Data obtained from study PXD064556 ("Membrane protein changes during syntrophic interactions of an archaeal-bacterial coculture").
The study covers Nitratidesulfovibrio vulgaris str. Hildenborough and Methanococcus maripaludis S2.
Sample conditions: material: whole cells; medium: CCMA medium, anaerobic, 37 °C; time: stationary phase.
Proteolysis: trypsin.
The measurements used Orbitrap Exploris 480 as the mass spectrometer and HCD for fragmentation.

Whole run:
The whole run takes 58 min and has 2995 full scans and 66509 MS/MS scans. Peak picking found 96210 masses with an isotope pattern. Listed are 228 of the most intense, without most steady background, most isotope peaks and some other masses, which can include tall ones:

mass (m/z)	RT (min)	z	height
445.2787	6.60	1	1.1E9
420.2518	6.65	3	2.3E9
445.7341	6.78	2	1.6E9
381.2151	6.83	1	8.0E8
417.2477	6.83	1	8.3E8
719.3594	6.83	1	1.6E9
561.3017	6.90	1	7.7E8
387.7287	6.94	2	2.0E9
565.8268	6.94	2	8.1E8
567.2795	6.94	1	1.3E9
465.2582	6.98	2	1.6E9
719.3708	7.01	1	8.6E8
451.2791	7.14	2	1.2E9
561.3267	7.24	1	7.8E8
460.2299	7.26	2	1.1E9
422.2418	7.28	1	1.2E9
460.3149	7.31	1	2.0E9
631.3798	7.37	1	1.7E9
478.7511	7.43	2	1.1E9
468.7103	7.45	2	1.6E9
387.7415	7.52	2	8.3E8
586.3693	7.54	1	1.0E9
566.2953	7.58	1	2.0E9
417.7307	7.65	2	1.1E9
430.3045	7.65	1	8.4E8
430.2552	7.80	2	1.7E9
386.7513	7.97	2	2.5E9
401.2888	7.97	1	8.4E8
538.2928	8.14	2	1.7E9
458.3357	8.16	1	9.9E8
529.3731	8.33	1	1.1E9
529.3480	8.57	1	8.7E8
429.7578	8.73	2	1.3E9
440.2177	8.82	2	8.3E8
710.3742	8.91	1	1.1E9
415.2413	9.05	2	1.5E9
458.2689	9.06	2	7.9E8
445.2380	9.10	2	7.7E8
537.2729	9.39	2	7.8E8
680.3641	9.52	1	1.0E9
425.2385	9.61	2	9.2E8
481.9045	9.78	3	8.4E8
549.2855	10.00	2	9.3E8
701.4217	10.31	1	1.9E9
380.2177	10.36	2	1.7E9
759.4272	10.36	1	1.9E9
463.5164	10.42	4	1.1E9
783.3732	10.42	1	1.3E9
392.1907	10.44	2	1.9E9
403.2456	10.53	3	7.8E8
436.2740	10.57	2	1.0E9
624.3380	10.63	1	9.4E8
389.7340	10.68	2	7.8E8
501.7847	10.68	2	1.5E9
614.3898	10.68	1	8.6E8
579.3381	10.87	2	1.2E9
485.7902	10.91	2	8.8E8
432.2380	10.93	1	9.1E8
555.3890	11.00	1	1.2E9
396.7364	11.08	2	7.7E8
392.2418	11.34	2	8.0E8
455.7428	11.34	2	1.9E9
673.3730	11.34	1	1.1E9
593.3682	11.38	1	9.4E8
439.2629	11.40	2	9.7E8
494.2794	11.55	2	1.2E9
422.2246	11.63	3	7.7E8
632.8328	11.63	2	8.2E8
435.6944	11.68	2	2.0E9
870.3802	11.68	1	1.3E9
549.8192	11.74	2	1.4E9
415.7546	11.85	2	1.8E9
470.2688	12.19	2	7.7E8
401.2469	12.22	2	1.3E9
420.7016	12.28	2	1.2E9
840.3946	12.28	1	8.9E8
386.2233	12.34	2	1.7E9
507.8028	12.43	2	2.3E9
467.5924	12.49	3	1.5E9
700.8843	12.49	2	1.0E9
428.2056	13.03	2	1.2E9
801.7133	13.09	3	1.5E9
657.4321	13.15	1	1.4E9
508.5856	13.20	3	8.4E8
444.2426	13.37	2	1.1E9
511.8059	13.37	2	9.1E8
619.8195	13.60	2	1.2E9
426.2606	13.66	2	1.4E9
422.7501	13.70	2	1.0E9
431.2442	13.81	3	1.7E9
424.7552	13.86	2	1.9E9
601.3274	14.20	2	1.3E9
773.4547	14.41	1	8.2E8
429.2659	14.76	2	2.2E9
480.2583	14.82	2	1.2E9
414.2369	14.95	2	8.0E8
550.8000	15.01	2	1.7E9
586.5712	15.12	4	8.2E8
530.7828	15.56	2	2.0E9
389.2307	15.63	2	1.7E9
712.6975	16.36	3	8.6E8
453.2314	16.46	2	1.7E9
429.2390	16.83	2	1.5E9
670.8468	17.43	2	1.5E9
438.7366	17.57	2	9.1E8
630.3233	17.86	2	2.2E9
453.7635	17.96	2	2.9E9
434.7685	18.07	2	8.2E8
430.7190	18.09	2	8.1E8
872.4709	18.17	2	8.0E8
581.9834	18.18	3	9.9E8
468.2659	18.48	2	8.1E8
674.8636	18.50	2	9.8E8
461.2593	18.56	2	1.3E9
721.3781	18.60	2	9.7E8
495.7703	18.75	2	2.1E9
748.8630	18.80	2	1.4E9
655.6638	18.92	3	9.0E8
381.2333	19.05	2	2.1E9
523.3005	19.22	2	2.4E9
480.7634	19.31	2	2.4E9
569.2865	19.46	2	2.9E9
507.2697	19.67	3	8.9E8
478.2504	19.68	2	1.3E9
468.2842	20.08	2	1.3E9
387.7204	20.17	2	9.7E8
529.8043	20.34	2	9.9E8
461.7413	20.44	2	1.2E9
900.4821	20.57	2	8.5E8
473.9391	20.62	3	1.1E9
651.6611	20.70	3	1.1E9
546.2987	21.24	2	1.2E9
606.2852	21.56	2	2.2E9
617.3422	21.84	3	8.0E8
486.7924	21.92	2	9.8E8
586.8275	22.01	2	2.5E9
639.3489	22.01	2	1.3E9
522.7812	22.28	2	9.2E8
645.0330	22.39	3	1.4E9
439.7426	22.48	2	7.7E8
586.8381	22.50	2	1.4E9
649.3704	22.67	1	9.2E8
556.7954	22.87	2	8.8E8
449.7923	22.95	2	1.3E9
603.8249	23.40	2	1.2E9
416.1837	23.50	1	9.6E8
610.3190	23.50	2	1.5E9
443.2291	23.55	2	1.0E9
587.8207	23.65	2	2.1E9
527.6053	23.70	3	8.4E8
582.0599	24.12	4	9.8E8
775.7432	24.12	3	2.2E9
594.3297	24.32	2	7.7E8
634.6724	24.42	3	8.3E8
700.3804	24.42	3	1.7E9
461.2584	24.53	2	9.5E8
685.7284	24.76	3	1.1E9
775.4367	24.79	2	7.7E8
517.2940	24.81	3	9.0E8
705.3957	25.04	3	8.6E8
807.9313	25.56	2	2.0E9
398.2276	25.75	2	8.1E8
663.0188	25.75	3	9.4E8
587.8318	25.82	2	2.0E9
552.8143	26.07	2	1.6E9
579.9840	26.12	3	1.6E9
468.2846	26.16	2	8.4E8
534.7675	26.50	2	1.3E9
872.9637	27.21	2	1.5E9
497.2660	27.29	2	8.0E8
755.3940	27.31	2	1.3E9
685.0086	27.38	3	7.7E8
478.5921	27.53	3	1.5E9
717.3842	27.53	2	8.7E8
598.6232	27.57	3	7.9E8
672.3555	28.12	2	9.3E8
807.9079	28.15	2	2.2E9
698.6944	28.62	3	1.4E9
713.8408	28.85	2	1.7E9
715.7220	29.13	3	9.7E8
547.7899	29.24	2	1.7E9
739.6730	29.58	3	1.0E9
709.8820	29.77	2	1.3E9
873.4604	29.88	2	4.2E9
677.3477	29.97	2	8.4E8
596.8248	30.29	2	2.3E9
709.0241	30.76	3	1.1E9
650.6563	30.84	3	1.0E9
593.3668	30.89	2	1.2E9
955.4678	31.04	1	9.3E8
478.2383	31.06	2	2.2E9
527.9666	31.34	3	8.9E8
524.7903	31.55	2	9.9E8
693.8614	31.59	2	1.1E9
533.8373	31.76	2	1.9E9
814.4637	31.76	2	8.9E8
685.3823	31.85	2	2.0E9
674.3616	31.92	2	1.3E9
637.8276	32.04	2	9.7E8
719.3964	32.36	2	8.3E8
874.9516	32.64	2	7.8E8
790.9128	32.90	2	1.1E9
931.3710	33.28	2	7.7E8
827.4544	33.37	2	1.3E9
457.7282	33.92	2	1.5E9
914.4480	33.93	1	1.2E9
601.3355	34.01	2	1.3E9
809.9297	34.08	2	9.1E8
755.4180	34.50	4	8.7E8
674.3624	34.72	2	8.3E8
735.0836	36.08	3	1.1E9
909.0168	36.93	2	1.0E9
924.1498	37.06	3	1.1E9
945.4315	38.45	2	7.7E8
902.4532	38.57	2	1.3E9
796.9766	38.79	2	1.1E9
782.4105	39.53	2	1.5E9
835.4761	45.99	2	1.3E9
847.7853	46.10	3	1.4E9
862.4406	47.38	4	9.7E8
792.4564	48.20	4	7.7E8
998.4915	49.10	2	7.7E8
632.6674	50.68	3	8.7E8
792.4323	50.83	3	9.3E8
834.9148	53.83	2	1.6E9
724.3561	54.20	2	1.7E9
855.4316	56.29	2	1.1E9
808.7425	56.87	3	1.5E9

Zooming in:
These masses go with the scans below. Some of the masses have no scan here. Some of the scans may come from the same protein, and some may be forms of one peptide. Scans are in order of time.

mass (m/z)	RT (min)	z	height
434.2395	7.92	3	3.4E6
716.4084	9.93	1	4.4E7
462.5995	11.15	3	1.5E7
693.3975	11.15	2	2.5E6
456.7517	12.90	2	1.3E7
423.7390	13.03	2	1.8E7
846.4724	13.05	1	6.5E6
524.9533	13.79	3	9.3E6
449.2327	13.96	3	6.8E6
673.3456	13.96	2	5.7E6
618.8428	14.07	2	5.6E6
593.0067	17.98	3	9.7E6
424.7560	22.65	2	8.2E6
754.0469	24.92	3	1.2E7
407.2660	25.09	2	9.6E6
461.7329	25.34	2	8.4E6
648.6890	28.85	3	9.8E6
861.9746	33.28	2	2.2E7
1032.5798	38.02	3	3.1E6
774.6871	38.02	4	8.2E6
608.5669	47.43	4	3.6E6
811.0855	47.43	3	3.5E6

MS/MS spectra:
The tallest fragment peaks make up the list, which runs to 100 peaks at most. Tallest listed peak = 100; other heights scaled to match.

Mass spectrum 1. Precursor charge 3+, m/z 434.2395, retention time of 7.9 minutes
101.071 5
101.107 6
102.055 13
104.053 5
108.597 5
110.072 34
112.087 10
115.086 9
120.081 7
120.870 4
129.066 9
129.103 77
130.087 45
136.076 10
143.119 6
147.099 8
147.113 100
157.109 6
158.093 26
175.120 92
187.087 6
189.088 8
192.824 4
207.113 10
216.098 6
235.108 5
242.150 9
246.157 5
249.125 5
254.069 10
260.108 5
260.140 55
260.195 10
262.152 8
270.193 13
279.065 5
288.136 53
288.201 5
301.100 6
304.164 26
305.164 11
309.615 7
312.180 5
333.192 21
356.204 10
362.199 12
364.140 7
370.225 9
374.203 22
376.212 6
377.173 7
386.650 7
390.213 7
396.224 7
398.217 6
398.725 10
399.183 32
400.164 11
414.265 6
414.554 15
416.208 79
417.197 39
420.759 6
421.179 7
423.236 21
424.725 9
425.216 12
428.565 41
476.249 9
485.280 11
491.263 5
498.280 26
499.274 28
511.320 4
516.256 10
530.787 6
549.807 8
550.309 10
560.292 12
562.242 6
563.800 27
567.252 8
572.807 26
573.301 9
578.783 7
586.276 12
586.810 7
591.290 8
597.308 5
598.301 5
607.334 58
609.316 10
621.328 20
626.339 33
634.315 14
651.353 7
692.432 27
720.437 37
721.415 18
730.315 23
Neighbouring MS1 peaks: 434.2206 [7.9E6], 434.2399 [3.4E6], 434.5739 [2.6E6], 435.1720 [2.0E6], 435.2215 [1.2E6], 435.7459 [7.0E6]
Peak assignments: 102.06 [imm(E)], 112.09 [imm(R-NH3)], 157.11 [y1-H2O], 158.09 [y1-NH3], 175.12 [y1], 270.19 [b2], 304.16 [y2], 428.57 [parent-NH3(3+)], 499.27 [b8(2+)], 516.26 [y8(2+)], 562.24 [y4], 563.80 [b9(2+)], 572.81 [y9(2+)]
Candidates, best first:
  RILRAEEEER | very strong
From: Long-chain-fatty-acid--CoA ligase (fadD, Q72C31, Nitratidesulfovibrio vulgaris)

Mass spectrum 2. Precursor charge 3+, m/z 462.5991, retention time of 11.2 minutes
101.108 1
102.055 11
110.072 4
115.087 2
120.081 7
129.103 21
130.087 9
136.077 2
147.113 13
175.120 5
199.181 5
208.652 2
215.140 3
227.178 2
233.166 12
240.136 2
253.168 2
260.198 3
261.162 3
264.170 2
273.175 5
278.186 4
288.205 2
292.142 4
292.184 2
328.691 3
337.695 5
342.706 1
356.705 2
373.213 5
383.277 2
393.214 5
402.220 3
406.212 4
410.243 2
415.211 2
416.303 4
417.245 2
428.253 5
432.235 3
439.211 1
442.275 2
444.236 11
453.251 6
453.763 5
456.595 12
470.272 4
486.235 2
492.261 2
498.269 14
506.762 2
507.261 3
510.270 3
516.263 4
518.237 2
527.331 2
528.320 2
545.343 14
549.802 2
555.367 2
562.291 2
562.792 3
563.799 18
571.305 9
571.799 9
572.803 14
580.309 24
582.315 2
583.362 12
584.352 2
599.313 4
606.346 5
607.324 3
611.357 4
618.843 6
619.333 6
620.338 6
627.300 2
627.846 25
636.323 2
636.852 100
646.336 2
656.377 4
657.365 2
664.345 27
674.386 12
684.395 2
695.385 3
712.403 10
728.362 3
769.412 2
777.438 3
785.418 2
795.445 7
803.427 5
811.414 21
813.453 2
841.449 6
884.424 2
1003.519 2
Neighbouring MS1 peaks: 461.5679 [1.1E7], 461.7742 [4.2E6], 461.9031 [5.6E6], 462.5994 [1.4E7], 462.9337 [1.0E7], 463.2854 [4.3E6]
Peak assignments: 101.11 [imm(K)], 102.06 [imm(E)], 129.10 [y1-H2O], 130.09 [y1-NH3], 147.11 [y1], 199.18 [a2], 208.65 [y3(2+)], 227.18 [b2], 260.20 [y2], 264.17 [y4-H2O(2+)], 273.18 [y4(2+)], 292.18 [b5(2+)], 328.69 [y5-H2O(2+)], 337.70 [y5(2+)], 356.71 [b6(2+)], 383.28 [b3], 393.21 [y6-H2O(2+)], 402.22 [y6(2+)], 416.30 [y3], 456.60 [parent-H2O(3+)], 470.27 [internal-LRAE], 486.24 [internal-RAEE], 527.33 [y4-H2O], 528.32 [y4-NH3], 545.34 [y4], 555.37 [a5], 563.80 [b9(2+)], 571.31 [y9-H2O(2+)], 571.80 [y9-NH3(2+)], 580.31 [y9(2+)], 583.36 [b5], 620.34 [b10(2+)], 627.85 [y10-H2O(2+)], 636.85 [y10(2+)], 656.38 [y5-H2O], 657.37 [y5-NH3], 674.39 [y5], 695.39 [b6-NH3], 712.40 [b6], 785.42 [y6-H2O], 803.43 [y6], 813.45 [a7], 841.45 [b7], 1003.52 [y8]
Candidates, best first:
  ILRAEEEERLK | very strong
From: Long-chain-fatty-acid--CoA ligase (fadD, Q72C31, Nitratidesulfovibrio vulgaris)

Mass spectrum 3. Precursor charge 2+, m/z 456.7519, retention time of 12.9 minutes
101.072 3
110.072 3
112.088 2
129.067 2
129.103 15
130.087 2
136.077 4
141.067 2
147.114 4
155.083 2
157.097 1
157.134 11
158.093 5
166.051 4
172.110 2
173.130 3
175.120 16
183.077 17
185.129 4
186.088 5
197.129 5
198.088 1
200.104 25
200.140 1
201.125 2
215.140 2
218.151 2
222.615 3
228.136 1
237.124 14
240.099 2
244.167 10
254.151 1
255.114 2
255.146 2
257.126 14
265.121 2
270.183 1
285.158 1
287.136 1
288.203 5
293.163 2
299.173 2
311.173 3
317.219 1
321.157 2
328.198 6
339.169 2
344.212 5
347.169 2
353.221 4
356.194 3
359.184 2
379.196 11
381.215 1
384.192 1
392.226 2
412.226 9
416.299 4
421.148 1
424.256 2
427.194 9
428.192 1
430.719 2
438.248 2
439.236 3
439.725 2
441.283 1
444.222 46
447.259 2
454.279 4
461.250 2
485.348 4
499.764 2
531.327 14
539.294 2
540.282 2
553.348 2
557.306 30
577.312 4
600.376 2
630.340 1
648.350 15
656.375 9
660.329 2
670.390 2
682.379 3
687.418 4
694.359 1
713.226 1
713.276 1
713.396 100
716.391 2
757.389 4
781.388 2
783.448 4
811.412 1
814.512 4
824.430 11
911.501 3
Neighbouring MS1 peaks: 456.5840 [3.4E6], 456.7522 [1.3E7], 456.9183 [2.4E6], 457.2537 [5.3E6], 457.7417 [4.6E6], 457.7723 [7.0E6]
Peak assignments: 101.07 [imm(Q)], 112.09 [imm(R-NH3)], 129.10 [internal-GV-CO], 155.08 [internal-PG], 157.10 [internal-GV], 158.09 [y1-NH3], 172.11 [a2], 175.12 [y1], 183.08 [b2-NH3], 186.09 [internal-QG], 200.10 [b2], 222.62 [y4(2+)], 240.10 [b3-NH3], 257.13 [b3], 270.18 [internal-GVL], 285.16 [internal-QGV], 328.20 [a4], 339.17 [b4-NH3], 347.17 [y3], 356.19 [b4], 412.23 [y8-H2O(2+)], 427.19 [y4-NH3], 444.22 [y4], 539.29 [y5-H2O], 540.28 [y5-NH3], 557.31 [y5], 656.38 [y6], 713.40 [y7], 824.43 [y8-NH3]
Candidates, best first:
  AQGVLPGDR | very strong
From: Long-chain-fatty-acid--CoA ligase (fadD, Q72C31, Nitratidesulfovibrio vulgaris)
Apparently also in the isolation window: ALNASGATEVHVAK [z=3] - 147.11 [y1], 185.13 [b2], 218.15 [y2], 299.17 [b3], 317.22 [y3], 454.28 [y4], 553.35 [y5], 911.50 [y9]

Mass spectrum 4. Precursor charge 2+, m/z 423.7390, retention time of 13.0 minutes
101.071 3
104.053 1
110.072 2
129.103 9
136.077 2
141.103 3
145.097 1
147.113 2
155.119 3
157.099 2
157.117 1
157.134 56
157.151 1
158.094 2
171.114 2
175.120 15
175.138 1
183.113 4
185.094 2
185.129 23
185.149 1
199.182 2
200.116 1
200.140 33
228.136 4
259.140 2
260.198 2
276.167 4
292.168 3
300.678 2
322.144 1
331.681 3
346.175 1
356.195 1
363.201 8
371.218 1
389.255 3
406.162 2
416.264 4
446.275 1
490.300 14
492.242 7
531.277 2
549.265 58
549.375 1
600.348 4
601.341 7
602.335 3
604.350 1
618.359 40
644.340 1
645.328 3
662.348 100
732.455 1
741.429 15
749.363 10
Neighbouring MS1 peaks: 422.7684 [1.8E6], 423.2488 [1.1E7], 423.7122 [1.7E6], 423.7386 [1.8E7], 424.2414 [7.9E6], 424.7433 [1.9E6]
Peak assignments: 157.13 [a2], 158.09 [y1-NH3], 171.11 [internal-LG], 175.12 [y1], 185.13 [b2], 259.14 [y2-NH3], 276.17 [y2], 331.68 [y6(2+)], 346.18 [y3-NH3], 363.20 [y3], 492.24 [y4], 549.27 [y5], 644.34 [y6-H2O], 645.33 [y6-NH3], 662.35 [y6]
Candidates, best first:
  AILGESTR | very strong
From: Long-chain-fatty-acid--CoA ligase (fadD, Q72C31, Nitratidesulfovibrio vulgaris)

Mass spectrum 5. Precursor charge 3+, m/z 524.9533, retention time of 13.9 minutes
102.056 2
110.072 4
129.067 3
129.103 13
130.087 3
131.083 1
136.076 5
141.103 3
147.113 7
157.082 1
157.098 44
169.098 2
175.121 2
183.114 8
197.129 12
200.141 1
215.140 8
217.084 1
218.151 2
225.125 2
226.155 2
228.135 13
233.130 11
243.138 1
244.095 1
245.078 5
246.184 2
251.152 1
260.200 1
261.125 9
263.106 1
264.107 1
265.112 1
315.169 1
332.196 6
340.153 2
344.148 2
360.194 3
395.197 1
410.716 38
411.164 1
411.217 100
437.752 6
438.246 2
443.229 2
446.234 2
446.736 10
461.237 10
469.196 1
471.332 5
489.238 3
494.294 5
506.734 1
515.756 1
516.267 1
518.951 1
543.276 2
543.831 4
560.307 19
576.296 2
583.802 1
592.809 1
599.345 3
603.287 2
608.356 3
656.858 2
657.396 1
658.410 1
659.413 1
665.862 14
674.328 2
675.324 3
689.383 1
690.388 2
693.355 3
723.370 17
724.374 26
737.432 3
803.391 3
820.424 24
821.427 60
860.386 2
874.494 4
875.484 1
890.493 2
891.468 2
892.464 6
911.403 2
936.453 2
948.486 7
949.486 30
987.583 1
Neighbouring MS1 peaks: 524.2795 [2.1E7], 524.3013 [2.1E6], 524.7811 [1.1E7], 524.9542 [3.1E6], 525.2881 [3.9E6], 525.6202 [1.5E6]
Peak assignments: 102.06 [a1], 110.07 [imm(H)], 129.10 [y1-H2O], 130.09 [y1-NH3], 147.11 [y1], 215.14 [a2], 225.13 [b2-H2O], 243.14 [b2], 246.18 [y2], 340.15 [b3-H2O], 437.75 [y7(2+)], 469.20 [b4-H2O], 471.33 [y4], 494.29 [y8(2+)], 518.95 [parent-H2O(3+)], 543.83 [y9(2+)], 599.35 [y10-H2O(2+)], 608.36 [y10(2+)], 656.86 [y11-H2O(2+)], 665.86 [y11(2+)], 737.43 [y6], 874.49 [y7], 987.58 [y8]
Candidates, best first:
  EIDEVLHEHPKVK | strong
From: Long-chain-fatty-acid--CoA ligase (fadD, Q72C31, Nitratidesulfovibrio vulgaris)
Apparently also in the isolation window: VGAPYVENAK [z=2] - 157.10 [b2], 218.15 [y2], 228.14 [b3], 332.20 [y3], 461.24 [y4], 560.31 [y5], 723.37 [y6], 820.42 [y7], 891.47 [y8], 948.49 [y9]

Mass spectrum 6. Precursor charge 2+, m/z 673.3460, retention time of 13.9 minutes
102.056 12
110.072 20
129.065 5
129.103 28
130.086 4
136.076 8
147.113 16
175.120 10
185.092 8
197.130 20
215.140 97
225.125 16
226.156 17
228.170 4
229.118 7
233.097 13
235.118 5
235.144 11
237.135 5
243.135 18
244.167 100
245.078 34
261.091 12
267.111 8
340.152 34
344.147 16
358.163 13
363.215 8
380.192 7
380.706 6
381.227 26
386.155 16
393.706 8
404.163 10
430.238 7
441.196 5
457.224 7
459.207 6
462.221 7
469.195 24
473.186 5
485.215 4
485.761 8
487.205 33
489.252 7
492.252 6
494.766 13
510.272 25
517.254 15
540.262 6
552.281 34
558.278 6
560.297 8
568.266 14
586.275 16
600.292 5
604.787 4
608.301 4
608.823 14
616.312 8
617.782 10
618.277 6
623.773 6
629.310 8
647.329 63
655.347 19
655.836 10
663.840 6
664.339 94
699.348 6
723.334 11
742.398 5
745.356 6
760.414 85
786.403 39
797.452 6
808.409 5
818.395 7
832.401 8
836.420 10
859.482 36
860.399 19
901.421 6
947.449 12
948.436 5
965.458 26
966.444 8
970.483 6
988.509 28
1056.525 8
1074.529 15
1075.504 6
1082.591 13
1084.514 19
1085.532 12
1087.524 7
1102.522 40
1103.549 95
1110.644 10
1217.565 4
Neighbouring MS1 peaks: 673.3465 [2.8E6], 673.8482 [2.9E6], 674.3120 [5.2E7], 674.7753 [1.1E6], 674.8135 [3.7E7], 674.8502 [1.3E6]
Relative to scan 5, this peptide measures about 227.16 Da lighter. Shared peaks include scan 5's b2 and y1. Shifted by that mass, divided by the ion's charge: that scan's y4 to 244.17 (y2 here), y6 to 510.27 (y4 here), y7 to 647.33 (y5 here), y8 to 760.41 (y6 here), y8(2+) to 380.71 (y6(2+) here).
Peak assignments: 102.06 [a1], 110.07 [imm(H)], 129.10 [y1-H2O], 130.09 [y1-NH3], 147.11 [y1], 215.14 [a2], 225.13 [b2-H2O], 226.16 [y2-H2O], 229.12 [internal-ID], 235.12 [internal-HP], 243.14 [b2], 244.17 [y2], 245.08 [internal-DE], 267.11 [internal-HE], 340.15 [b3-H2O], 344.15 [internal-DEV], 358.16 [b3], 363.22 [y3-H2O], 380.19 [internal-LHE], 380.71 [y6(2+)], 381.23 [y3], 459.21 [a4], 469.20 [b4-H2O], 485.76 [y8-H2O(2+)], 487.21 [b4], 494.77 [y8(2+)], 510.27 [y4], 517.25 [internal-LHEH], 552.28 [y9(2+)], 558.28 [a5], 568.27 [b5-H2O], 586.28 [b5], 600.29 [b10(2+)], 608.82 [y10(2+)], 647.33 [y5], 664.34 [parent-H2O(2+)], 742.40 [y6-H2O], 760.41 [y6], 836.42 [b7], 859.48 [y7], 947.45 [b8-H2O], 965.46 [b8], 1074.53 [a9], 1084.51 [b9-H2O], 1102.52 [b9], 1103.55 [y9]
Candidates, best first:
  EIDEVLHEHPK | very strong
From: Long-chain-fatty-acid--CoA ligase (fadD, Q72C31, Nitratidesulfovibrio vulgaris)

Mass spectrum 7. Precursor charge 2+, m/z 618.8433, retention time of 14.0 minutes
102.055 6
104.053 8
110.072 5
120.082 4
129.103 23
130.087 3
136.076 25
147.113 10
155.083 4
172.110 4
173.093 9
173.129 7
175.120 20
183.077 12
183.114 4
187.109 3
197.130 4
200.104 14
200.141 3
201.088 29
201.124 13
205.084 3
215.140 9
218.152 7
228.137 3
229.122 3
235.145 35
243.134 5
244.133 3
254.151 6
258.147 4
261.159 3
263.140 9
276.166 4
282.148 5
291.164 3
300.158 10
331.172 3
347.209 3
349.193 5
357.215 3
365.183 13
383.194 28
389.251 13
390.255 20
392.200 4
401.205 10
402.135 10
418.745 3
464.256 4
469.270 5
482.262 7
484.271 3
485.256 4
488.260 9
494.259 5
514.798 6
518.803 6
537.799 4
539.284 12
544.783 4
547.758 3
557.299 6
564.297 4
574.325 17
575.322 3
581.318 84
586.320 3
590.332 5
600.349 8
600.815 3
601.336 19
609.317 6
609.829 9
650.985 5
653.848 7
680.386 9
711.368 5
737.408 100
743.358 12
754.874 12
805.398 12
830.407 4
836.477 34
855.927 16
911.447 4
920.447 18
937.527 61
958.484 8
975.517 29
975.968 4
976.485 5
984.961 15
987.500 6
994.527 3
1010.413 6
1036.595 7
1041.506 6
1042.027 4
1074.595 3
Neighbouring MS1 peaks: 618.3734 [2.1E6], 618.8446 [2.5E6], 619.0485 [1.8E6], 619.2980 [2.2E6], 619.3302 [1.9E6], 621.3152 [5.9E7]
Peak assignments: 102.06 [a1], 110.07 [imm(H)], 173.09 [a2], 173.13 [internal-VT-CO], 175.12 [y1], 183.08 [b2-H2O], 183.11 [internal-VT-H2O], 197.13 [internal-VP], 201.09 [b2], 201.12 [internal-VT], 254.15 [internal-GVP], 258.15 [internal-TVG], 276.17 [y2], 282.15 [b3-H2O], 300.16 [b3], 347.21 [y3], 357.22 [internal-VTVG], 383.19 [b4-H2O], 401.21 [b4], 418.75 [y8(2+)], 469.27 [y9(2+)], 482.26 [b5-H2O], 484.27 [y4], 518.80 [y10(2+)], 539.28 [b6-H2O], 557.30 [b6], 564.30 [y5-NH3], 581.32 [y5], 609.83 [parent-H2O(2+)], 680.39 [y6], 737.41 [y7], 836.48 [y8], 937.53 [y9], 1036.60 [y10]
Candidates, best first:
  EAVTVGVPHATR | very strong
From: Long-chain-fatty-acid--CoA ligase (fadD, Q72C31, Nitratidesulfovibrio vulgaris)

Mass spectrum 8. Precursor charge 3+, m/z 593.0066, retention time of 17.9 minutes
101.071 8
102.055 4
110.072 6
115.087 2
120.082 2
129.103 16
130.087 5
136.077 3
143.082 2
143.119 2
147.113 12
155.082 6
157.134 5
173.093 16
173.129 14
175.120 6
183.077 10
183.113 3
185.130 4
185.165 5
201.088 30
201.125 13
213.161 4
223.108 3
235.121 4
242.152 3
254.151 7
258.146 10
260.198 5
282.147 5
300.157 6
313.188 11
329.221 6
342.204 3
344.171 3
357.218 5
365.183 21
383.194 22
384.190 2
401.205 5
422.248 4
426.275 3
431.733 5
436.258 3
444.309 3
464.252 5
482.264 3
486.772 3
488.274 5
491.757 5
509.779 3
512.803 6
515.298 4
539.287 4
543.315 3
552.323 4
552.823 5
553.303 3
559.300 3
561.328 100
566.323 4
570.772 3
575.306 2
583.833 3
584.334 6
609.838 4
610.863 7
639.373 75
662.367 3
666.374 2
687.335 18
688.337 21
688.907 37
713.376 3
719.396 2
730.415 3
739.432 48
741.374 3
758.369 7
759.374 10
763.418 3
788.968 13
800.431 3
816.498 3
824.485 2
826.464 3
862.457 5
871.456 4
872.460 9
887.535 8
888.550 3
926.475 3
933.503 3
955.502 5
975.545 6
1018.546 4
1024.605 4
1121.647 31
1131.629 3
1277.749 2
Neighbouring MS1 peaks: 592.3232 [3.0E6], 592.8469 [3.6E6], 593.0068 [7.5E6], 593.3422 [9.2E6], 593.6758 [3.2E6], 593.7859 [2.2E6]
Compared with scan 7, this peptide measures about 540.33 Da heavier. The peaks in common include scan 7's b2, b3 and b4. Moved by the same mass: scan 7's y2 to 816.50 (y7 here), y3 to 887.54 (y8 here), y4 to 1024.61 (y9 here), y5 to 1121.65 (y10 here), y7 to 1277.75 (y12 here).
Peak assignments: 102.06 [a1], 110.07 [imm(H)], 129.10 [y1-H2O], 130.09 [y1-NH3], 147.11 [y1], 173.09 [a2], 173.13 [internal-VT-CO], 183.08 [b2-H2O], 183.11 [internal-VT-H2O], 201.09 [b2], 201.13 [internal-VT], 235.12 [internal-PH], 254.15 [internal-GVP], 258.15 [internal-TVG], 260.20 [y2], 282.15 [b3-H2O], 300.16 [b3], 357.22 [internal-VTVG], 383.19 [b4-H2O], 401.21 [b4], 482.26 [b5-H2O], 512.80 [y9(2+)], 539.29 [b6-H2O], 552.32 [y10-H2O(2+)], 552.82 [y10-H2O(2+) isotope], 561.33 [y10(2+)], 609.84 [b12(2+)], 610.86 [y11(2+)], 639.37 [y12(2+)], 688.91 [y13(2+)], 739.43 [y14(2+)], 788.97 [y15(2+)], 816.50 [y7], 824.49 [y16(2+)], 872.46 [b9-H2O], 887.54 [y8], 1024.61 [y9], 1121.65 [y10], 1277.75 [y12]
Candidates, best first:
  EAVTVGVPHATRGEIIK | very strong
From: Long-chain-fatty-acid--CoA ligase (fadD, Q72C31, Nitratidesulfovibrio vulgaris)
Apparently also in the isolation window: EMYTFPDRK [z=2] - 515.30 [y4], 662.37 [y5], 763.42 [y6], 926.48 [y7]

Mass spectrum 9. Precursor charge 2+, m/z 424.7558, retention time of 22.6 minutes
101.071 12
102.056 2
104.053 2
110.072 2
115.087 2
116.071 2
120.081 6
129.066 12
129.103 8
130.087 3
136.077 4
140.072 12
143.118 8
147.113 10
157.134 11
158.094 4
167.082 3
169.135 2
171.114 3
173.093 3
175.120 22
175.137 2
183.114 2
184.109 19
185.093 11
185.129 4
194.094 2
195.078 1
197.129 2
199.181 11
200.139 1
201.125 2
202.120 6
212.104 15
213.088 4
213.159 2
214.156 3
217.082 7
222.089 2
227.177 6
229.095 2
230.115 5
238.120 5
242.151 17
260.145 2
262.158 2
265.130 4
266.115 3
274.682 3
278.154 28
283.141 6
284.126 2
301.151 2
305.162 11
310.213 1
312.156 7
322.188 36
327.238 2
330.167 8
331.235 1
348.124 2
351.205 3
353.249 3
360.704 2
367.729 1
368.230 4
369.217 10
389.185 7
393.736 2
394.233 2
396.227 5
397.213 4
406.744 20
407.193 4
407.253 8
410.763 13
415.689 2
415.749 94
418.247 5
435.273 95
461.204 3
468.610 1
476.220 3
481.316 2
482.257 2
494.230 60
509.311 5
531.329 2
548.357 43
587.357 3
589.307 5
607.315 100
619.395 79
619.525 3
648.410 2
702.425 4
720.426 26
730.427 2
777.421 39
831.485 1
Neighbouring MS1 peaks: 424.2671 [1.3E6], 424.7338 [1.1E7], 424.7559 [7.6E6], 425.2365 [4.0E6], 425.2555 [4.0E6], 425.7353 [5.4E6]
Peak assignments: 101.07 [a1], 120.08 [imm(F)], 157.13 [internal-AI-CO], 158.09 [y1-NH3], 173.09 [internal-TA], 175.12 [y1], 185.13 [internal-AI], 199.18 [internal-II-CO], 202.12 [a2], 212.10 [b2-H2O], 213.09 [b2-NH3], 227.18 [internal-II], 230.12 [b2], 274.68 [y4(2+)], 283.14 [b3-H2O], 284.13 [b3-NH3], 301.15 [b3], 305.16 [y2-NH3], 322.19 [y2], 396.23 [b4-H2O], 397.21 [b4-NH3], 415.75 [parent-H2O(2+)], 418.25 [y3-NH3], 435.27 [y3], 509.31 [b5-H2O], 531.33 [y4-NH3], 548.36 [y4], 619.40 [y5]
Candidates, best first:
  QTAIIFR | very strong
From: Long-chain-fatty-acid--CoA ligase (fadD, Q72C31, Nitratidesulfovibrio vulgaris)
Apparently also in the isolation window: AGILSEMK [z=2] - 129.07 [b2], 147.11 [y1], 242.15 [b3], 278.15 [y2], 494.23 [y4], 607.32 [y5], 777.42 [y7]

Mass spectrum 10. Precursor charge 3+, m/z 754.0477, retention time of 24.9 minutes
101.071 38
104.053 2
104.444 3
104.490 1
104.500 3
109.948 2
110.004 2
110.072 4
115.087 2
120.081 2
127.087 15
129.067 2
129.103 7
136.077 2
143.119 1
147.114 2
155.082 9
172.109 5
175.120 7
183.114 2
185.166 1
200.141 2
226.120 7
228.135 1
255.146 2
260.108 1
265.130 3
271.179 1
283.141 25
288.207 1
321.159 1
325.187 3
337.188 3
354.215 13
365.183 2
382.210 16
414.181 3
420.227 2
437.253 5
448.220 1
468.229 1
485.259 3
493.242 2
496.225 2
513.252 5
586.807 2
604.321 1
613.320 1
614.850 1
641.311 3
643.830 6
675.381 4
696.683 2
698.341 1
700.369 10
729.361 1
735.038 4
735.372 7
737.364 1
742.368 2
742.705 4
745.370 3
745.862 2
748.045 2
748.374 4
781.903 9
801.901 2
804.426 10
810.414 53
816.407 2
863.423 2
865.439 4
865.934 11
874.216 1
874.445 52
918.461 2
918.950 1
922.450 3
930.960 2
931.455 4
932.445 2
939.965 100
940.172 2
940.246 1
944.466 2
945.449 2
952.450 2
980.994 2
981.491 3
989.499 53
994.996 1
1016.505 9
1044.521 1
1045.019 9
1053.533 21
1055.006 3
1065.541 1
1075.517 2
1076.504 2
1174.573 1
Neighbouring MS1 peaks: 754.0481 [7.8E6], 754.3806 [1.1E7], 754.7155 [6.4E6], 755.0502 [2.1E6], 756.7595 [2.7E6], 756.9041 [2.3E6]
Peak assignments: 101.07 [imm(Q)], 104.05 [imm(M)], 127.09 [a2], 136.08 [imm(Y)], 155.08 [b2], 175.12 [y1], 200.14 [internal-QV-CO], 226.12 [internal-PQ], 228.14 [internal-QV], 255.15 [a3], 260.11 [internal-MQ], 265.13 [b3-H2O], 271.18 [y2-NH3], 283.14 [b3], 288.21 [y2], 325.19 [internal-PQV], 354.22 [a4], 365.18 [b4-NH3], 382.21 [b4], 448.22 [internal-GYLN], 485.26 [a5], 496.23 [b5-NH3], 513.25 [b5], 586.81 [y10(2+)], 613.32 [a6], 641.31 [b6], 643.83 [y11(2+)], 675.38 [y6], 700.37 [y12(2+)], 735.04 [y19(3+)], 735.37 [y19(3+) isotope], 748.05 [parent-H2O(3+)], 748.37 [parent-NH3(3+)], 781.90 [y13(2+)], 801.90 [y14-NH3(2+)], 804.43 [y7], 810.41 [y14(2+)], 865.44 [y15-H2O(2+)], 865.93 [y15-NH3(2+)], 874.45 [y15(2+)], 930.96 [y16-H2O(2+)], 931.46 [y16-NH3(2+)], 939.97 [y16(2+)], 980.99 [y17-NH3(2+)], 981.49 [y17-NH3(2+) isotope], 989.50 [y17(2+)], 1016.51 [y9], 1044.52 [y18-H2O(2+)], 1045.02 [y18-NH3(2+)], 1053.53 [y18(2+)]
Candidates, best first:
  GPQVMQGYLNRPDETANTLR | very strong
From: Long-chain-fatty-acid--CoA ligase (fadD, Q72C31, Nitratidesulfovibrio vulgaris)

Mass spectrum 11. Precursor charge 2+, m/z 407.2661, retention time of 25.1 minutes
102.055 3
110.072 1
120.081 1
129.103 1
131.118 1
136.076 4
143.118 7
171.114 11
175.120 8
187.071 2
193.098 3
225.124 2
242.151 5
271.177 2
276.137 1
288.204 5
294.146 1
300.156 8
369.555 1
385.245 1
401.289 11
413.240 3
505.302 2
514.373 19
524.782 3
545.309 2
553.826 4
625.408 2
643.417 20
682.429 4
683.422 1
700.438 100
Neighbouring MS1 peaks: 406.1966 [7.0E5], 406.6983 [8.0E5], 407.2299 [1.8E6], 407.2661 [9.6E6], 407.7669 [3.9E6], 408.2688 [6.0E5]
Peak assignments: 102.06 [imm(E)], 143.12 [a2], 171.11 [b2], 175.12 [y1], 187.07 [internal-GE], 271.18 [y2-NH3], 288.20 [y2], 300.16 [b3], 385.25 [a4], 401.29 [y3], 413.24 [b4], 514.37 [y4], 625.41 [y5-H2O], 643.42 [y5], 682.43 [y6-H2O], 700.44 [y6]
Candidates, best first:
  IGELIIR | very strong
From: Long-chain-fatty-acid--CoA ligase (fadD, Q72C31, Nitratidesulfovibrio vulgaris)

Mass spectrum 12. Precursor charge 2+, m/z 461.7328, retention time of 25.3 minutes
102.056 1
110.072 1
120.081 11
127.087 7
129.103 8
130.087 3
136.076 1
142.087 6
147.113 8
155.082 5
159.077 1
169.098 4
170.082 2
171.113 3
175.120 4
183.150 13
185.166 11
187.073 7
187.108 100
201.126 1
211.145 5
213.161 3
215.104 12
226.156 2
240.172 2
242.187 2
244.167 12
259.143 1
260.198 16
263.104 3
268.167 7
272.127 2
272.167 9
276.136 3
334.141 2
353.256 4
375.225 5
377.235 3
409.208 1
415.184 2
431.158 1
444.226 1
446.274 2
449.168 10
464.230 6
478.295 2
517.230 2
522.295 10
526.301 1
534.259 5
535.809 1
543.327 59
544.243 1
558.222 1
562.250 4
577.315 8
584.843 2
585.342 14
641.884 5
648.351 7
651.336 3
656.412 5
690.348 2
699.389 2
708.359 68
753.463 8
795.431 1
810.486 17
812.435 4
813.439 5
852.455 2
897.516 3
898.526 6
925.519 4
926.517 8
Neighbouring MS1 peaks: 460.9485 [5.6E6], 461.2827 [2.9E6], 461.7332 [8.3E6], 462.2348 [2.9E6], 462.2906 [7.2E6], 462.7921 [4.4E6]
Peak assignments: 102.06 [imm(E)], 120.08 [imm(F)], 129.10 [y1-H2O], 130.09 [y1-NH3], 147.11 [y1], 159.08 [internal-GE-CO], 187.07 [internal-GE], 187.11 [a2], 215.10 [b2], 242.19 [y2-H2O], 260.20 [y2], 263.10 [internal-FD], 272.13 [b3], 334.14 [internal-GEF], 375.23 [y3], 449.17 [internal-GEFD], 522.30 [y4], 651.34 [y5], 690.35 [y6-H2O], 708.36 [y6]
Candidates, best first:
  DVGEFDLK | very strong
From: Long-chain-fatty-acid--CoA ligase (fadD, Q72C31, Nitratidesulfovibrio vulgaris)
Apparently also in the isolation window: IGPLPGITR [z=2] - 171.11 [b2], 175.12 [y1], 268.17 [b3], 446.27 [y4], 543.33 [y5], 656.41 [y6], 753.46 [y7], 810.49 [y8]

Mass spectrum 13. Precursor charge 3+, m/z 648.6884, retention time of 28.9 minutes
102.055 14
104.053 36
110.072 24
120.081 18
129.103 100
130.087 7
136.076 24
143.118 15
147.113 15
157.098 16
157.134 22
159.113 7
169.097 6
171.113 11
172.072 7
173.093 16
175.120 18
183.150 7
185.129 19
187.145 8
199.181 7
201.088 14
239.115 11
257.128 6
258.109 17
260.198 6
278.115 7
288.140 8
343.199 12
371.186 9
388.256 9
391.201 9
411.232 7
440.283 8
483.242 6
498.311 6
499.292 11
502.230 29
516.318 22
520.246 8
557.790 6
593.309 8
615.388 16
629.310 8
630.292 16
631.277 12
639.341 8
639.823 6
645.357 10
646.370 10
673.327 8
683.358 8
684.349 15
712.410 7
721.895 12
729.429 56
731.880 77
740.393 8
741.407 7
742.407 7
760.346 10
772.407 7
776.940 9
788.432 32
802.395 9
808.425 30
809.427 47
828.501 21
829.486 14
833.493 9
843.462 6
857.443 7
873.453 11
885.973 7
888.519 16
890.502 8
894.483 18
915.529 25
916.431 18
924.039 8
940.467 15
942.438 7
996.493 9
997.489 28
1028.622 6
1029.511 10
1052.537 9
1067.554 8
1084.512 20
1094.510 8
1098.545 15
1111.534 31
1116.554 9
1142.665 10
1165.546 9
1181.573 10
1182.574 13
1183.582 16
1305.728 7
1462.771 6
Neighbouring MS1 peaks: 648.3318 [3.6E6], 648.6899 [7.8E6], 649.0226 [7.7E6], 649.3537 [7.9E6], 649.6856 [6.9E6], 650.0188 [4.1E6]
Peak assignments: 104.05 [imm(M)], 110.07 [imm(H)], 129.10 [a2], 130.09 [y1-NH3], 136.08 [imm(Y)], 147.11 [y1], 157.10 [b2], 260.20 [y2], 288.14 [b3], 388.26 [y3], 391.20 [internal-YNL], 483.24 [internal-MLTH], 499.29 [y4-NH3], 516.32 [y4], 615.39 [y5], 712.41 [y6-NH3], 721.90 [y12(2+)], 729.43 [y6], 772.41 [y13(2+)], 802.40 [b7], 828.50 [y7], 885.97 [y15-NH3(2+)], 894.48 [y15(2+)], 915.53 [y8], 916.43 [b8], 1028.62 [y9], 1029.51 [b9], 1098.55 [b10-H2O], 1116.55 [b10], 1142.67 [y10], 1305.73 [y11]
Candidates, best first:
  GVMLTHYNLSVNVQQIK | very strong
From: Long-chain-fatty-acid--CoA ligase (fadD, Q72C31, Nitratidesulfovibrio vulgaris)

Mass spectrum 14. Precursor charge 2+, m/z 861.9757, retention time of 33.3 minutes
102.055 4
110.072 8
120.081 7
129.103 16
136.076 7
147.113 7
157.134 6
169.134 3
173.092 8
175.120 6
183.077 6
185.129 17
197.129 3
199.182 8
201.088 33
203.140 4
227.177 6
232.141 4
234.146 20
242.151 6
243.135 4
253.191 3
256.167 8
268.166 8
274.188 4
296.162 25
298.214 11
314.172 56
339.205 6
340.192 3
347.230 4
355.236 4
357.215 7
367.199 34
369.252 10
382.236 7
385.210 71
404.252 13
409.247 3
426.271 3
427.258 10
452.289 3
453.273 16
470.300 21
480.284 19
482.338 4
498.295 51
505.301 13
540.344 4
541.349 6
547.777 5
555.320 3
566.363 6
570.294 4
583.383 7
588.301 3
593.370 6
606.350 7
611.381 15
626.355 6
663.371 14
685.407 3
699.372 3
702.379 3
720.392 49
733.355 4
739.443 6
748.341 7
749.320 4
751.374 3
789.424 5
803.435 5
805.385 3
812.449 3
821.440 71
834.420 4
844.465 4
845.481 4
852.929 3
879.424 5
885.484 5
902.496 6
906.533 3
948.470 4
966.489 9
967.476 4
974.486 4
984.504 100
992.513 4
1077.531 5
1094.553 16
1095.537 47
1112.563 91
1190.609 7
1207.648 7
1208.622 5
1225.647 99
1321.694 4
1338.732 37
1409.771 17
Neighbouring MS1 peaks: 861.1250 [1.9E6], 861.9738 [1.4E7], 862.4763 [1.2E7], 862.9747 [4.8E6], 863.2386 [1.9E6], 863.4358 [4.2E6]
Peak assignments: 102.06 [a1], 129.10 [y1-H2O], 136.08 [imm(Y)], 147.11 [y1], 157.13 [internal-AL-CO], 173.09 [a2], 183.08 [b2-H2O], 185.13 [internal-AL], 199.18 [internal-LL-CO], 201.09 [b2], 227.18 [internal-LL], 234.15 [y2], 242.15 [internal-LQ], 256.17 [internal-ALA], 296.16 [b3-H2O], 298.21 [internal-LAL], 314.17 [b3], 347.23 [y3], 355.24 [internal-LLQ], 357.22 [a4], 367.20 [b4-H2O], 369.25 [internal-ALAL], 385.21 [b4], 404.25 [y4], 426.27 [internal-ALLQ], 470.30 [a5], 480.28 [b5-H2O], 498.30 [b5], 505.30 [y5], 547.78 [y11-H2O(2+)], 583.38 [a6], 593.37 [b6-H2O], 606.35 [y6], 611.38 [b6], 663.37 [y7], 702.38 [y8-H2O], 720.39 [y8], 739.44 [b7], 803.44 [y9-H2O], 821.44 [y9], 902.50 [b8], 966.49 [y10-H2O], 967.48 [y10-NH3], 984.50 [y10], 1094.55 [y11-H2O], 1095.54 [y11-NH3], 1112.56 [y11], 1207.65 [y12-H2O], 1208.62 [y12-NH3], 1225.65 [y12], 1321.69 [y13-NH3], 1338.73 [y13], 1409.77 [y14]
Candidates, best first:
  EALALLQYTGGTTGISK | very strong
From: Long-chain-fatty-acid--CoA ligase (fadD, Q72C31, Nitratidesulfovibrio vulgaris)

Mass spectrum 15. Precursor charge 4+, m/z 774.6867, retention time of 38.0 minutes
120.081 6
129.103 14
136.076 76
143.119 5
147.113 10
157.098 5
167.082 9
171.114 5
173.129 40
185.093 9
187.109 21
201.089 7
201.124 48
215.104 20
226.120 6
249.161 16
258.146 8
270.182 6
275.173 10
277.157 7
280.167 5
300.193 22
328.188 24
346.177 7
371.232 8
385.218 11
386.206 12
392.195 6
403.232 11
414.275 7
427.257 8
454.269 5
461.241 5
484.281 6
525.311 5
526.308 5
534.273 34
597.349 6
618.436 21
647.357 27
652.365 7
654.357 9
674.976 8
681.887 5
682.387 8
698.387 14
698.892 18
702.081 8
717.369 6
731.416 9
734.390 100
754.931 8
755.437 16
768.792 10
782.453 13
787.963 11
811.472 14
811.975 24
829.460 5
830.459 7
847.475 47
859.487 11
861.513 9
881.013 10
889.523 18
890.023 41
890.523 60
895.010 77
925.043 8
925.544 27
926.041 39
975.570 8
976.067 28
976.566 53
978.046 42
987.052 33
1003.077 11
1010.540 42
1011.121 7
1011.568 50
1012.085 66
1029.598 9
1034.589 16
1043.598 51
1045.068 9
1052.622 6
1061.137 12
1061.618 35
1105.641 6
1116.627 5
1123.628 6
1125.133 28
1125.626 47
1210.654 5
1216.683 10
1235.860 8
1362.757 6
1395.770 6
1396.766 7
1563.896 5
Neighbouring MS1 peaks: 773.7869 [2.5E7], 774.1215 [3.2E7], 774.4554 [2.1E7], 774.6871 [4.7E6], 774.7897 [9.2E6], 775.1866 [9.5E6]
Peak assignments: 120.08 [imm(F)], 129.10 [y1-H2O], 136.08 [imm(Y)], 143.12 [internal-GI-CO], 147.11 [y1], 157.10 [internal-VG], 167.08 [internal-PS-H2O], 171.11 [internal-GI], 173.13 [internal-SI-CO], 185.09 [internal-PS], 187.11 [a2], 201.12 [internal-SI], 215.10 [b2], 226.12 [internal-PGA], 249.16 [internal-IY-CO], 258.15 [y2-NH3], 270.18 [internal-LVG], 275.17 [y2], 277.16 [internal-IY], 300.19 [a3], 328.19 [b3], 385.22 [y3-H2O], 386.21 [y3-NH3], 403.23 [y3], 427.26 [b4], 461.24 [internal-PSIY], 484.28 [b5], 534.27 [y4], 647.36 [y5], 654.36 [y11(2+)], 717.37 [y6-NH3], 734.39 [y6], 782.45 [b14(2+)], 829.46 [y7-H2O], 847.48 [y7], 859.49 [b16(2+)], 895.01 [b17(2+)], 978.05 [b19-H2O(2+)], 987.05 [b19(2+)], 1010.54 [y8], 1034.59 [b20-H2O(2+)], 1043.60 [b20(2+)], 1105.64 [b10], 1123.63 [y9], 1125.13 [b21(2+)], 1125.63 [b21(2+) isotope], 1210.65 [y10], 1563.90 [b14]
Candidates, best first:
  DVLVGIDKHKPTIFPGAPSIYISLMQQK | very strong
From: Long-chain-fatty-acid--CoA ligase (fadD, Q72C31, Nitratidesulfovibrio vulgaris)

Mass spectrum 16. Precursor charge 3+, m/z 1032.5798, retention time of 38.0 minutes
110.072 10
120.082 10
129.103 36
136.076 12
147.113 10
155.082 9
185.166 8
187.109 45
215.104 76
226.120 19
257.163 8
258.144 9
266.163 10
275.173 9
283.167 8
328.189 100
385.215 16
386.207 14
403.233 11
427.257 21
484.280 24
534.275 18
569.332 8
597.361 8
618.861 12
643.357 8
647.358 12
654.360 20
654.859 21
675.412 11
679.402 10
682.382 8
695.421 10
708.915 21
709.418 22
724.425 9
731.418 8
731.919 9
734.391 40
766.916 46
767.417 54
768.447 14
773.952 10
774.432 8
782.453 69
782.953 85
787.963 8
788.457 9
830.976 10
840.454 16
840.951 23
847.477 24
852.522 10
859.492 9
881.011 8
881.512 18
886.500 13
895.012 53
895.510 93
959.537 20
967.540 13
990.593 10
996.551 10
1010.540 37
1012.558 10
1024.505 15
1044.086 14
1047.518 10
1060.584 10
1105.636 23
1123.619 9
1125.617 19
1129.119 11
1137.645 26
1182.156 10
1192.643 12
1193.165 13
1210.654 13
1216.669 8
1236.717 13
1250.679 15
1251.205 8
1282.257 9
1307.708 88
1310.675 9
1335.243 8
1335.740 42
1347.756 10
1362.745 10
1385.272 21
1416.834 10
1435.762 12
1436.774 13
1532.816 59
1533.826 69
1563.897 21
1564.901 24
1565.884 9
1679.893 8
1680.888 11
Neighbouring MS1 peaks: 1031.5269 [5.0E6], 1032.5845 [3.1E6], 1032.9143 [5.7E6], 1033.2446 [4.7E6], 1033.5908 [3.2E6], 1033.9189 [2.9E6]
Same neutral mass as scan 15, in a different charge state and at about the same time. Recurring here: that scan's y4, y5, y6, y7, y8, y9, y10 and y11(2+).
Peak assignments: 110.07 [imm(H)], 120.08 [imm(F)], 129.10 [y1-H2O], 136.08 [imm(Y)], 147.11 [y1], 155.08 [internal-PG], 187.11 [a2], 215.10 [b2], 226.12 [internal-PGA], 257.16 [y2-H2O], 258.14 [y2-NH3], 266.16 [internal-KH], 275.17 [y2], 328.19 [b3], 386.21 [y3-NH3], 403.23 [y3], 427.26 [b4], 484.28 [b5], 534.28 [y4], 597.36 [b6], 647.36 [y5], 654.36 [y11(2+)], 654.86 [y11(2+) isotope], 708.92 [b13(2+)], 709.42 [b13(2+) isotope], 734.39 [y6], 766.92 [y14(2+)], 767.42 [y14(2+) isotope], 782.45 [b14(2+)], 782.95 [b14(2+) isotope], 830.98 [b15(2+)], 840.45 [y15(2+)], 840.95 [y15(2+) isotope], 847.48 [y7], 859.49 [b16(2+)], 886.50 [b17-NH3(2+)], 895.01 [b17(2+)], 895.51 [b17(2+) isotope], 959.54 [b9-H2O], 1010.54 [y8], 1105.64 [b10], 1123.62 [y9], 1192.64 [y10-H2O], 1210.65 [y10], 1216.67 [b23-NH3(2+)], 1307.71 [y11], 1335.24 [y24(2+)], 1416.83 [b13], 1435.76 [y13], 1436.77 [y13 isotope], 1532.82 [y14], 1533.83 [y14 isotope], 1563.90 [b14], 1564.90 [b14 isotope], 1679.89 [y15], 1680.89 [y15 isotope]
Candidates, best first:
  DVLVGIDKHKPTIFPGAPSIYISLMQQK | very strong
From: Long-chain-fatty-acid--CoA ligase (fadD, Q72C31, Nitratidesulfovibrio vulgaris)

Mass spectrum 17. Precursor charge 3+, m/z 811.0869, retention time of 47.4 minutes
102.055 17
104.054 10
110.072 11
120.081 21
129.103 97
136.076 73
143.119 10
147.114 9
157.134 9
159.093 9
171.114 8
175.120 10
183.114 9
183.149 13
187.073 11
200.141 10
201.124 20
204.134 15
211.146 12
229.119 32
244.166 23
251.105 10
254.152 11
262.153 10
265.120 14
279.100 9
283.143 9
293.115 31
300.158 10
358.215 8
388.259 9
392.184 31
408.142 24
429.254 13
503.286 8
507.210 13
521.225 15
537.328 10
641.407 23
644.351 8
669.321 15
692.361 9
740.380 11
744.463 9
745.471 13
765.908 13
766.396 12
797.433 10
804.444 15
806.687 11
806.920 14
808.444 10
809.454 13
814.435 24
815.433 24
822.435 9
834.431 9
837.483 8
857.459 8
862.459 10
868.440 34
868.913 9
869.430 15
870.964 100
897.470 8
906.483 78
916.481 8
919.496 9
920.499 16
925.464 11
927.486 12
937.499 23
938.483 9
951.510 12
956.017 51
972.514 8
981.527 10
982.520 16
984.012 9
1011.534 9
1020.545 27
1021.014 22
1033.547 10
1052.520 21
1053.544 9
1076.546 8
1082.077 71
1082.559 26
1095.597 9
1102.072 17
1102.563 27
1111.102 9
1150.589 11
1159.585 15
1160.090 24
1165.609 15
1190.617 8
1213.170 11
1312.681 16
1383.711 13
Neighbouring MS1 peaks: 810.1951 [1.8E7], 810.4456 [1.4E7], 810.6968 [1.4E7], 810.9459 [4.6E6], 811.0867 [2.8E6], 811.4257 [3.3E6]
Peak assignments: 102.06 [imm(E)], 110.07 [imm(H)], 120.08 [imm(F)], 129.10 [y1-H2O], 136.08 [imm(Y)], 147.11 [y1], 201.12 [a2], 229.12 [b2], 244.17 [y2], 300.16 [internal-EVA], 358.22 [internal-PLF], 392.18 [b3], 408.14 [internal-DYE], 429.25 [internal-APLF], 507.21 [internal-DYEV], 521.23 [b4], 537.33 [y4], 692.36 [y12(2+)], 808.44 [y7], 822.44 [y14(2+)], 862.46 [y15-NH3(2+)], 870.96 [y15(2+)], 897.47 [y16-H2O(2+)], 906.48 [y16(2+)], 937.50 [y8], 956.02 [y17(2+)], 1011.53 [y18-H2O(2+)], 1020.55 [y18(2+)], 1052.52 [y9], 1102.07 [y19(2+)], 1150.59 [y20-H2O(2+)], 1159.59 [y20(2+)], 1160.09 [y20(2+) isotope], 1165.61 [y10], 1312.68 [y11], 1383.71 [y12]
Candidates, best first:
  IDYEVAPLFAFLDEAAERHPK | very strong
From: Long-chain-fatty-acid--CoA ligase (fadD, Q72C31, Nitratidesulfovibrio vulgaris)
Apparently also in the isolation window: KAEGIESVPANLKAALDELENNSVLKDALGK [z=4] - 200.14 [b2], 204.13 [y2], 388.26 [y4], 503.29 [y5], 744.46 [y7], 814.44 [b8]

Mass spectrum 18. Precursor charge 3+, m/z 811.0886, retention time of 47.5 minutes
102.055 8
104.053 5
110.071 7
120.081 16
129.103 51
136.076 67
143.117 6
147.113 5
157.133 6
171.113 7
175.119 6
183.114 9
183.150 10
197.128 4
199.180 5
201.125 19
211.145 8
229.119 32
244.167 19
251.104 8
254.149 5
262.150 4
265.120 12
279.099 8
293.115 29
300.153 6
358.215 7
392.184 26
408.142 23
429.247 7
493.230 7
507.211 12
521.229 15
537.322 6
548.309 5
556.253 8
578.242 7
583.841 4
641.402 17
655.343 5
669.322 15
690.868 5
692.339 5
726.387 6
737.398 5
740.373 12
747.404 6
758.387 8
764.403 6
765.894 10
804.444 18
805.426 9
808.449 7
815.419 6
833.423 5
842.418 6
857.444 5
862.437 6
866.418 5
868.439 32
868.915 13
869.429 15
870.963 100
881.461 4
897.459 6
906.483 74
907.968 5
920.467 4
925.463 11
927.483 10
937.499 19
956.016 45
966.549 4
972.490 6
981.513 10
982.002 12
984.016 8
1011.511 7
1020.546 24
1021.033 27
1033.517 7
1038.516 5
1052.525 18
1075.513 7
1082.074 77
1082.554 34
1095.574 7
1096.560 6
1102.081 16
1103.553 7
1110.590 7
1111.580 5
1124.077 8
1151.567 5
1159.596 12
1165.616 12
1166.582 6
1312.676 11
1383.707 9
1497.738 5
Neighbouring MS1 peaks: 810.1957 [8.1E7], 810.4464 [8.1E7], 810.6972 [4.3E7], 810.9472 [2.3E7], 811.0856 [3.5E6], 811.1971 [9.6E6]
The same precursor as scan 17 and at about the same time. The peaks in common include scan 17's y11, y12, y15(2+), y16(2+), y17(2+), y18(2+), y19(2+) and y20(2+).
Peak assignments: 102.06 [imm(E)], 110.07 [imm(H)], 120.08 [imm(F)], 129.10 [y1-H2O], 136.08 [imm(Y)], 143.12 [internal-VA-CO], 147.11 [y1], 171.11 [internal-VA], 183.15 [internal-PL-CO], 201.13 [a2], 211.15 [internal-PL], 229.12 [b2], 244.17 [y2], 251.10 [internal-DY-CO], 265.12 [internal-YE-CO], 279.10 [internal-DY], 293.12 [internal-YE], 358.22 [internal-PLF], 392.18 [b3], 408.14 [internal-DYE], 493.23 [a4], 507.21 [internal-DYEV], 521.23 [b4], 537.32 [y4], 737.40 [y6], 765.89 [y13(2+)], 805.43 [parent-NH3(3+)], 808.45 [y7], 862.44 [y15-NH3(2+)], 870.96 [y15(2+)], 897.46 [y16-H2O(2+)], 906.48 [y16(2+)], 920.47 [y8-NH3], 937.50 [y8], 956.02 [y17(2+)], 1020.55 [y18(2+)], 1052.53 [y9], 1102.08 [y19(2+)], 1159.60 [y20(2+)], 1165.62 [y10], 1312.68 [y11], 1383.71 [y12]
Candidates, best first:
  IDYEVAPLFAFLDEAAERHPK | very strong
From: Long-chain-fatty-acid--CoA ligase (fadD, Q72C31, Nitratidesulfovibrio vulgaris)

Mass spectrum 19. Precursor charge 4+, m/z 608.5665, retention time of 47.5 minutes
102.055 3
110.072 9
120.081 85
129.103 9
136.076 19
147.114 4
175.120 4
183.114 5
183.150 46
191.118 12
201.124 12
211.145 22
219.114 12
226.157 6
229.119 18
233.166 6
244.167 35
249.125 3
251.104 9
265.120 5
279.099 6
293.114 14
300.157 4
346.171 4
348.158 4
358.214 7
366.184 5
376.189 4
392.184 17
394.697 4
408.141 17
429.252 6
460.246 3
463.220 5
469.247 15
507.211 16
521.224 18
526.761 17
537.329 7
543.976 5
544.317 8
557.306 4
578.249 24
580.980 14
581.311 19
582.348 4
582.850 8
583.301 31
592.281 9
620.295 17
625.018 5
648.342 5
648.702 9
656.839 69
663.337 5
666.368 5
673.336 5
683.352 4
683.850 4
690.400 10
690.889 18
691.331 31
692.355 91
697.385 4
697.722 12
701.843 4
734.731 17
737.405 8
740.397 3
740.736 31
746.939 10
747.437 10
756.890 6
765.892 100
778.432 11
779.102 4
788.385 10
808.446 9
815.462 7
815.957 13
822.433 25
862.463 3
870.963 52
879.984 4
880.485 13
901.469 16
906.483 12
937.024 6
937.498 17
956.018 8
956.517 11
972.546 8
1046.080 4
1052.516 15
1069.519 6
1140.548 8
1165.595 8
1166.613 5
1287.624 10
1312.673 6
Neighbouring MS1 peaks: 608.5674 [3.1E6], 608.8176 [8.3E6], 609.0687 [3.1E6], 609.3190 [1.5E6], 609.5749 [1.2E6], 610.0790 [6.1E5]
Same neutral mass as scan 17, at another charge and at about the same time. The peaks in common include that scan's y9, y10, y11, y12(2+), y14(2+), y15(2+), y16(2+) and y17(2+).
Peak assignments: 102.06 [imm(E)], 110.07 [imm(H)], 120.08 [imm(F)], 129.10 [y1-H2O], 136.08 [imm(Y)], 147.11 [y1], 183.15 [internal-PL-CO], 191.12 [y3(2+)], 201.12 [a2], 211.15 [internal-PL], 219.11 [internal-FA], 226.16 [y2-H2O], 229.12 [b2], 244.17 [y2], 251.10 [internal-DY-CO], 265.12 [internal-YE-CO], 279.10 [internal-DY], 293.11 [internal-YE], 300.16 [internal-EVA], 358.21 [internal-PLF], 366.18 [internal-FAF], 376.19 [internal-FLD], 392.18 [b3], 408.14 [internal-DYE], 429.25 [internal-APLF], 460.25 [y8-H2O(2+)], 463.22 [internal-YEVA], 469.25 [y8(2+)], 507.21 [internal-DYEV], 521.22 [b4], 526.76 [y9(2+)], 537.33 [y4], 580.98 [y15(3+)], 581.31 [y15(3+) isotope], 583.30 [y10(2+)], 620.30 [b5], 656.84 [y11(2+)], 663.34 [a6], 666.37 [y5], 683.35 [y12-H2O(2+)], 683.85 [y12-NH3(2+)], 691.33 [b6], 692.36 [y12(2+)], 737.41 [y6], 756.89 [y13-H2O(2+)], 765.89 [y13(2+)], 788.39 [b7], 808.45 [y7], 822.43 [y14(2+)], 870.96 [y15(2+)], 901.47 [b8], 906.48 [y16(2+)], 937.50 [y8], 956.02 [y17(2+)], 956.52 [y17(2+) isotope], 1052.52 [y9], 1165.60 [y10], 1312.67 [y11]
Candidates, best first:
  IDYEVAPLFAFLDEAAERHPK | very strong
From: Long-chain-fatty-acid--CoA ligase (fadD, Q72C31, Nitratidesulfovibrio vulgaris)

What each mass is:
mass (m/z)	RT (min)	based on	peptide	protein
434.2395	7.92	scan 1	RILRAEEEER	fadD
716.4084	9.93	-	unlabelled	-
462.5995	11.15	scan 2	ILRAEEEERLK	fadD
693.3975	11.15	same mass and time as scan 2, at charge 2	ILRAEEEERLK	fadD
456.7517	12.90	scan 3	AQGVLPGDR	fadD
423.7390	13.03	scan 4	AILGESTR	fadD
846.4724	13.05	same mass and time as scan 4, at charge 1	AILGESTR	fadD
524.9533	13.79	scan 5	EIDEVLHEHPKVK	fadD
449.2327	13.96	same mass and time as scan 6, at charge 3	EIDEVLHEHPK	fadD
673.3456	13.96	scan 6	EIDEVLHEHPK	fadD
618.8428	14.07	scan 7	EAVTVGVPHATR	fadD
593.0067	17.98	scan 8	EAVTVGVPHATRGEIIK	fadD
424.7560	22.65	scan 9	QTAIIFR	fadD
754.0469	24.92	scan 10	GPQVMQGYLNRPDETANTLR	fadD
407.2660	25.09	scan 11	IGELIIR	fadD
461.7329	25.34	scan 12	DVGEFDLK	fadD
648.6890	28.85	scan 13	GVMLTHYNLSVNVQQIK	fadD
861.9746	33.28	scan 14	EALALLQYTGGTTGISK	fadD
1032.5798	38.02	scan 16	DVLVGIDKHKPTIFPGAPSIYISLMQQK	fadD
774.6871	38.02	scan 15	DVLVGIDKHKPTIFPGAPSIYISLMQQK	fadD
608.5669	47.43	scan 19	IDYEVAPLFAFLDEAAERHPK	fadD
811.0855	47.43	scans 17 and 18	IDYEVAPLFAFLDEAAERHPK	fadD

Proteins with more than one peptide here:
- Scans 1, 2, 3, 4, 5, 6, 7, 8, 9, 10, 11, 12, 13, 14, 15, 16, 17, 18 and 19: 16 peptides of Long-chain-fatty-acid--CoA ligase (fadD, Q72C31, Nitratidesulfovibrio vulgaris). These scans cover residues 15-42, 64-72, 202-243, 284-319, 400-426, 465-494 and 544-555 of its 564 residues.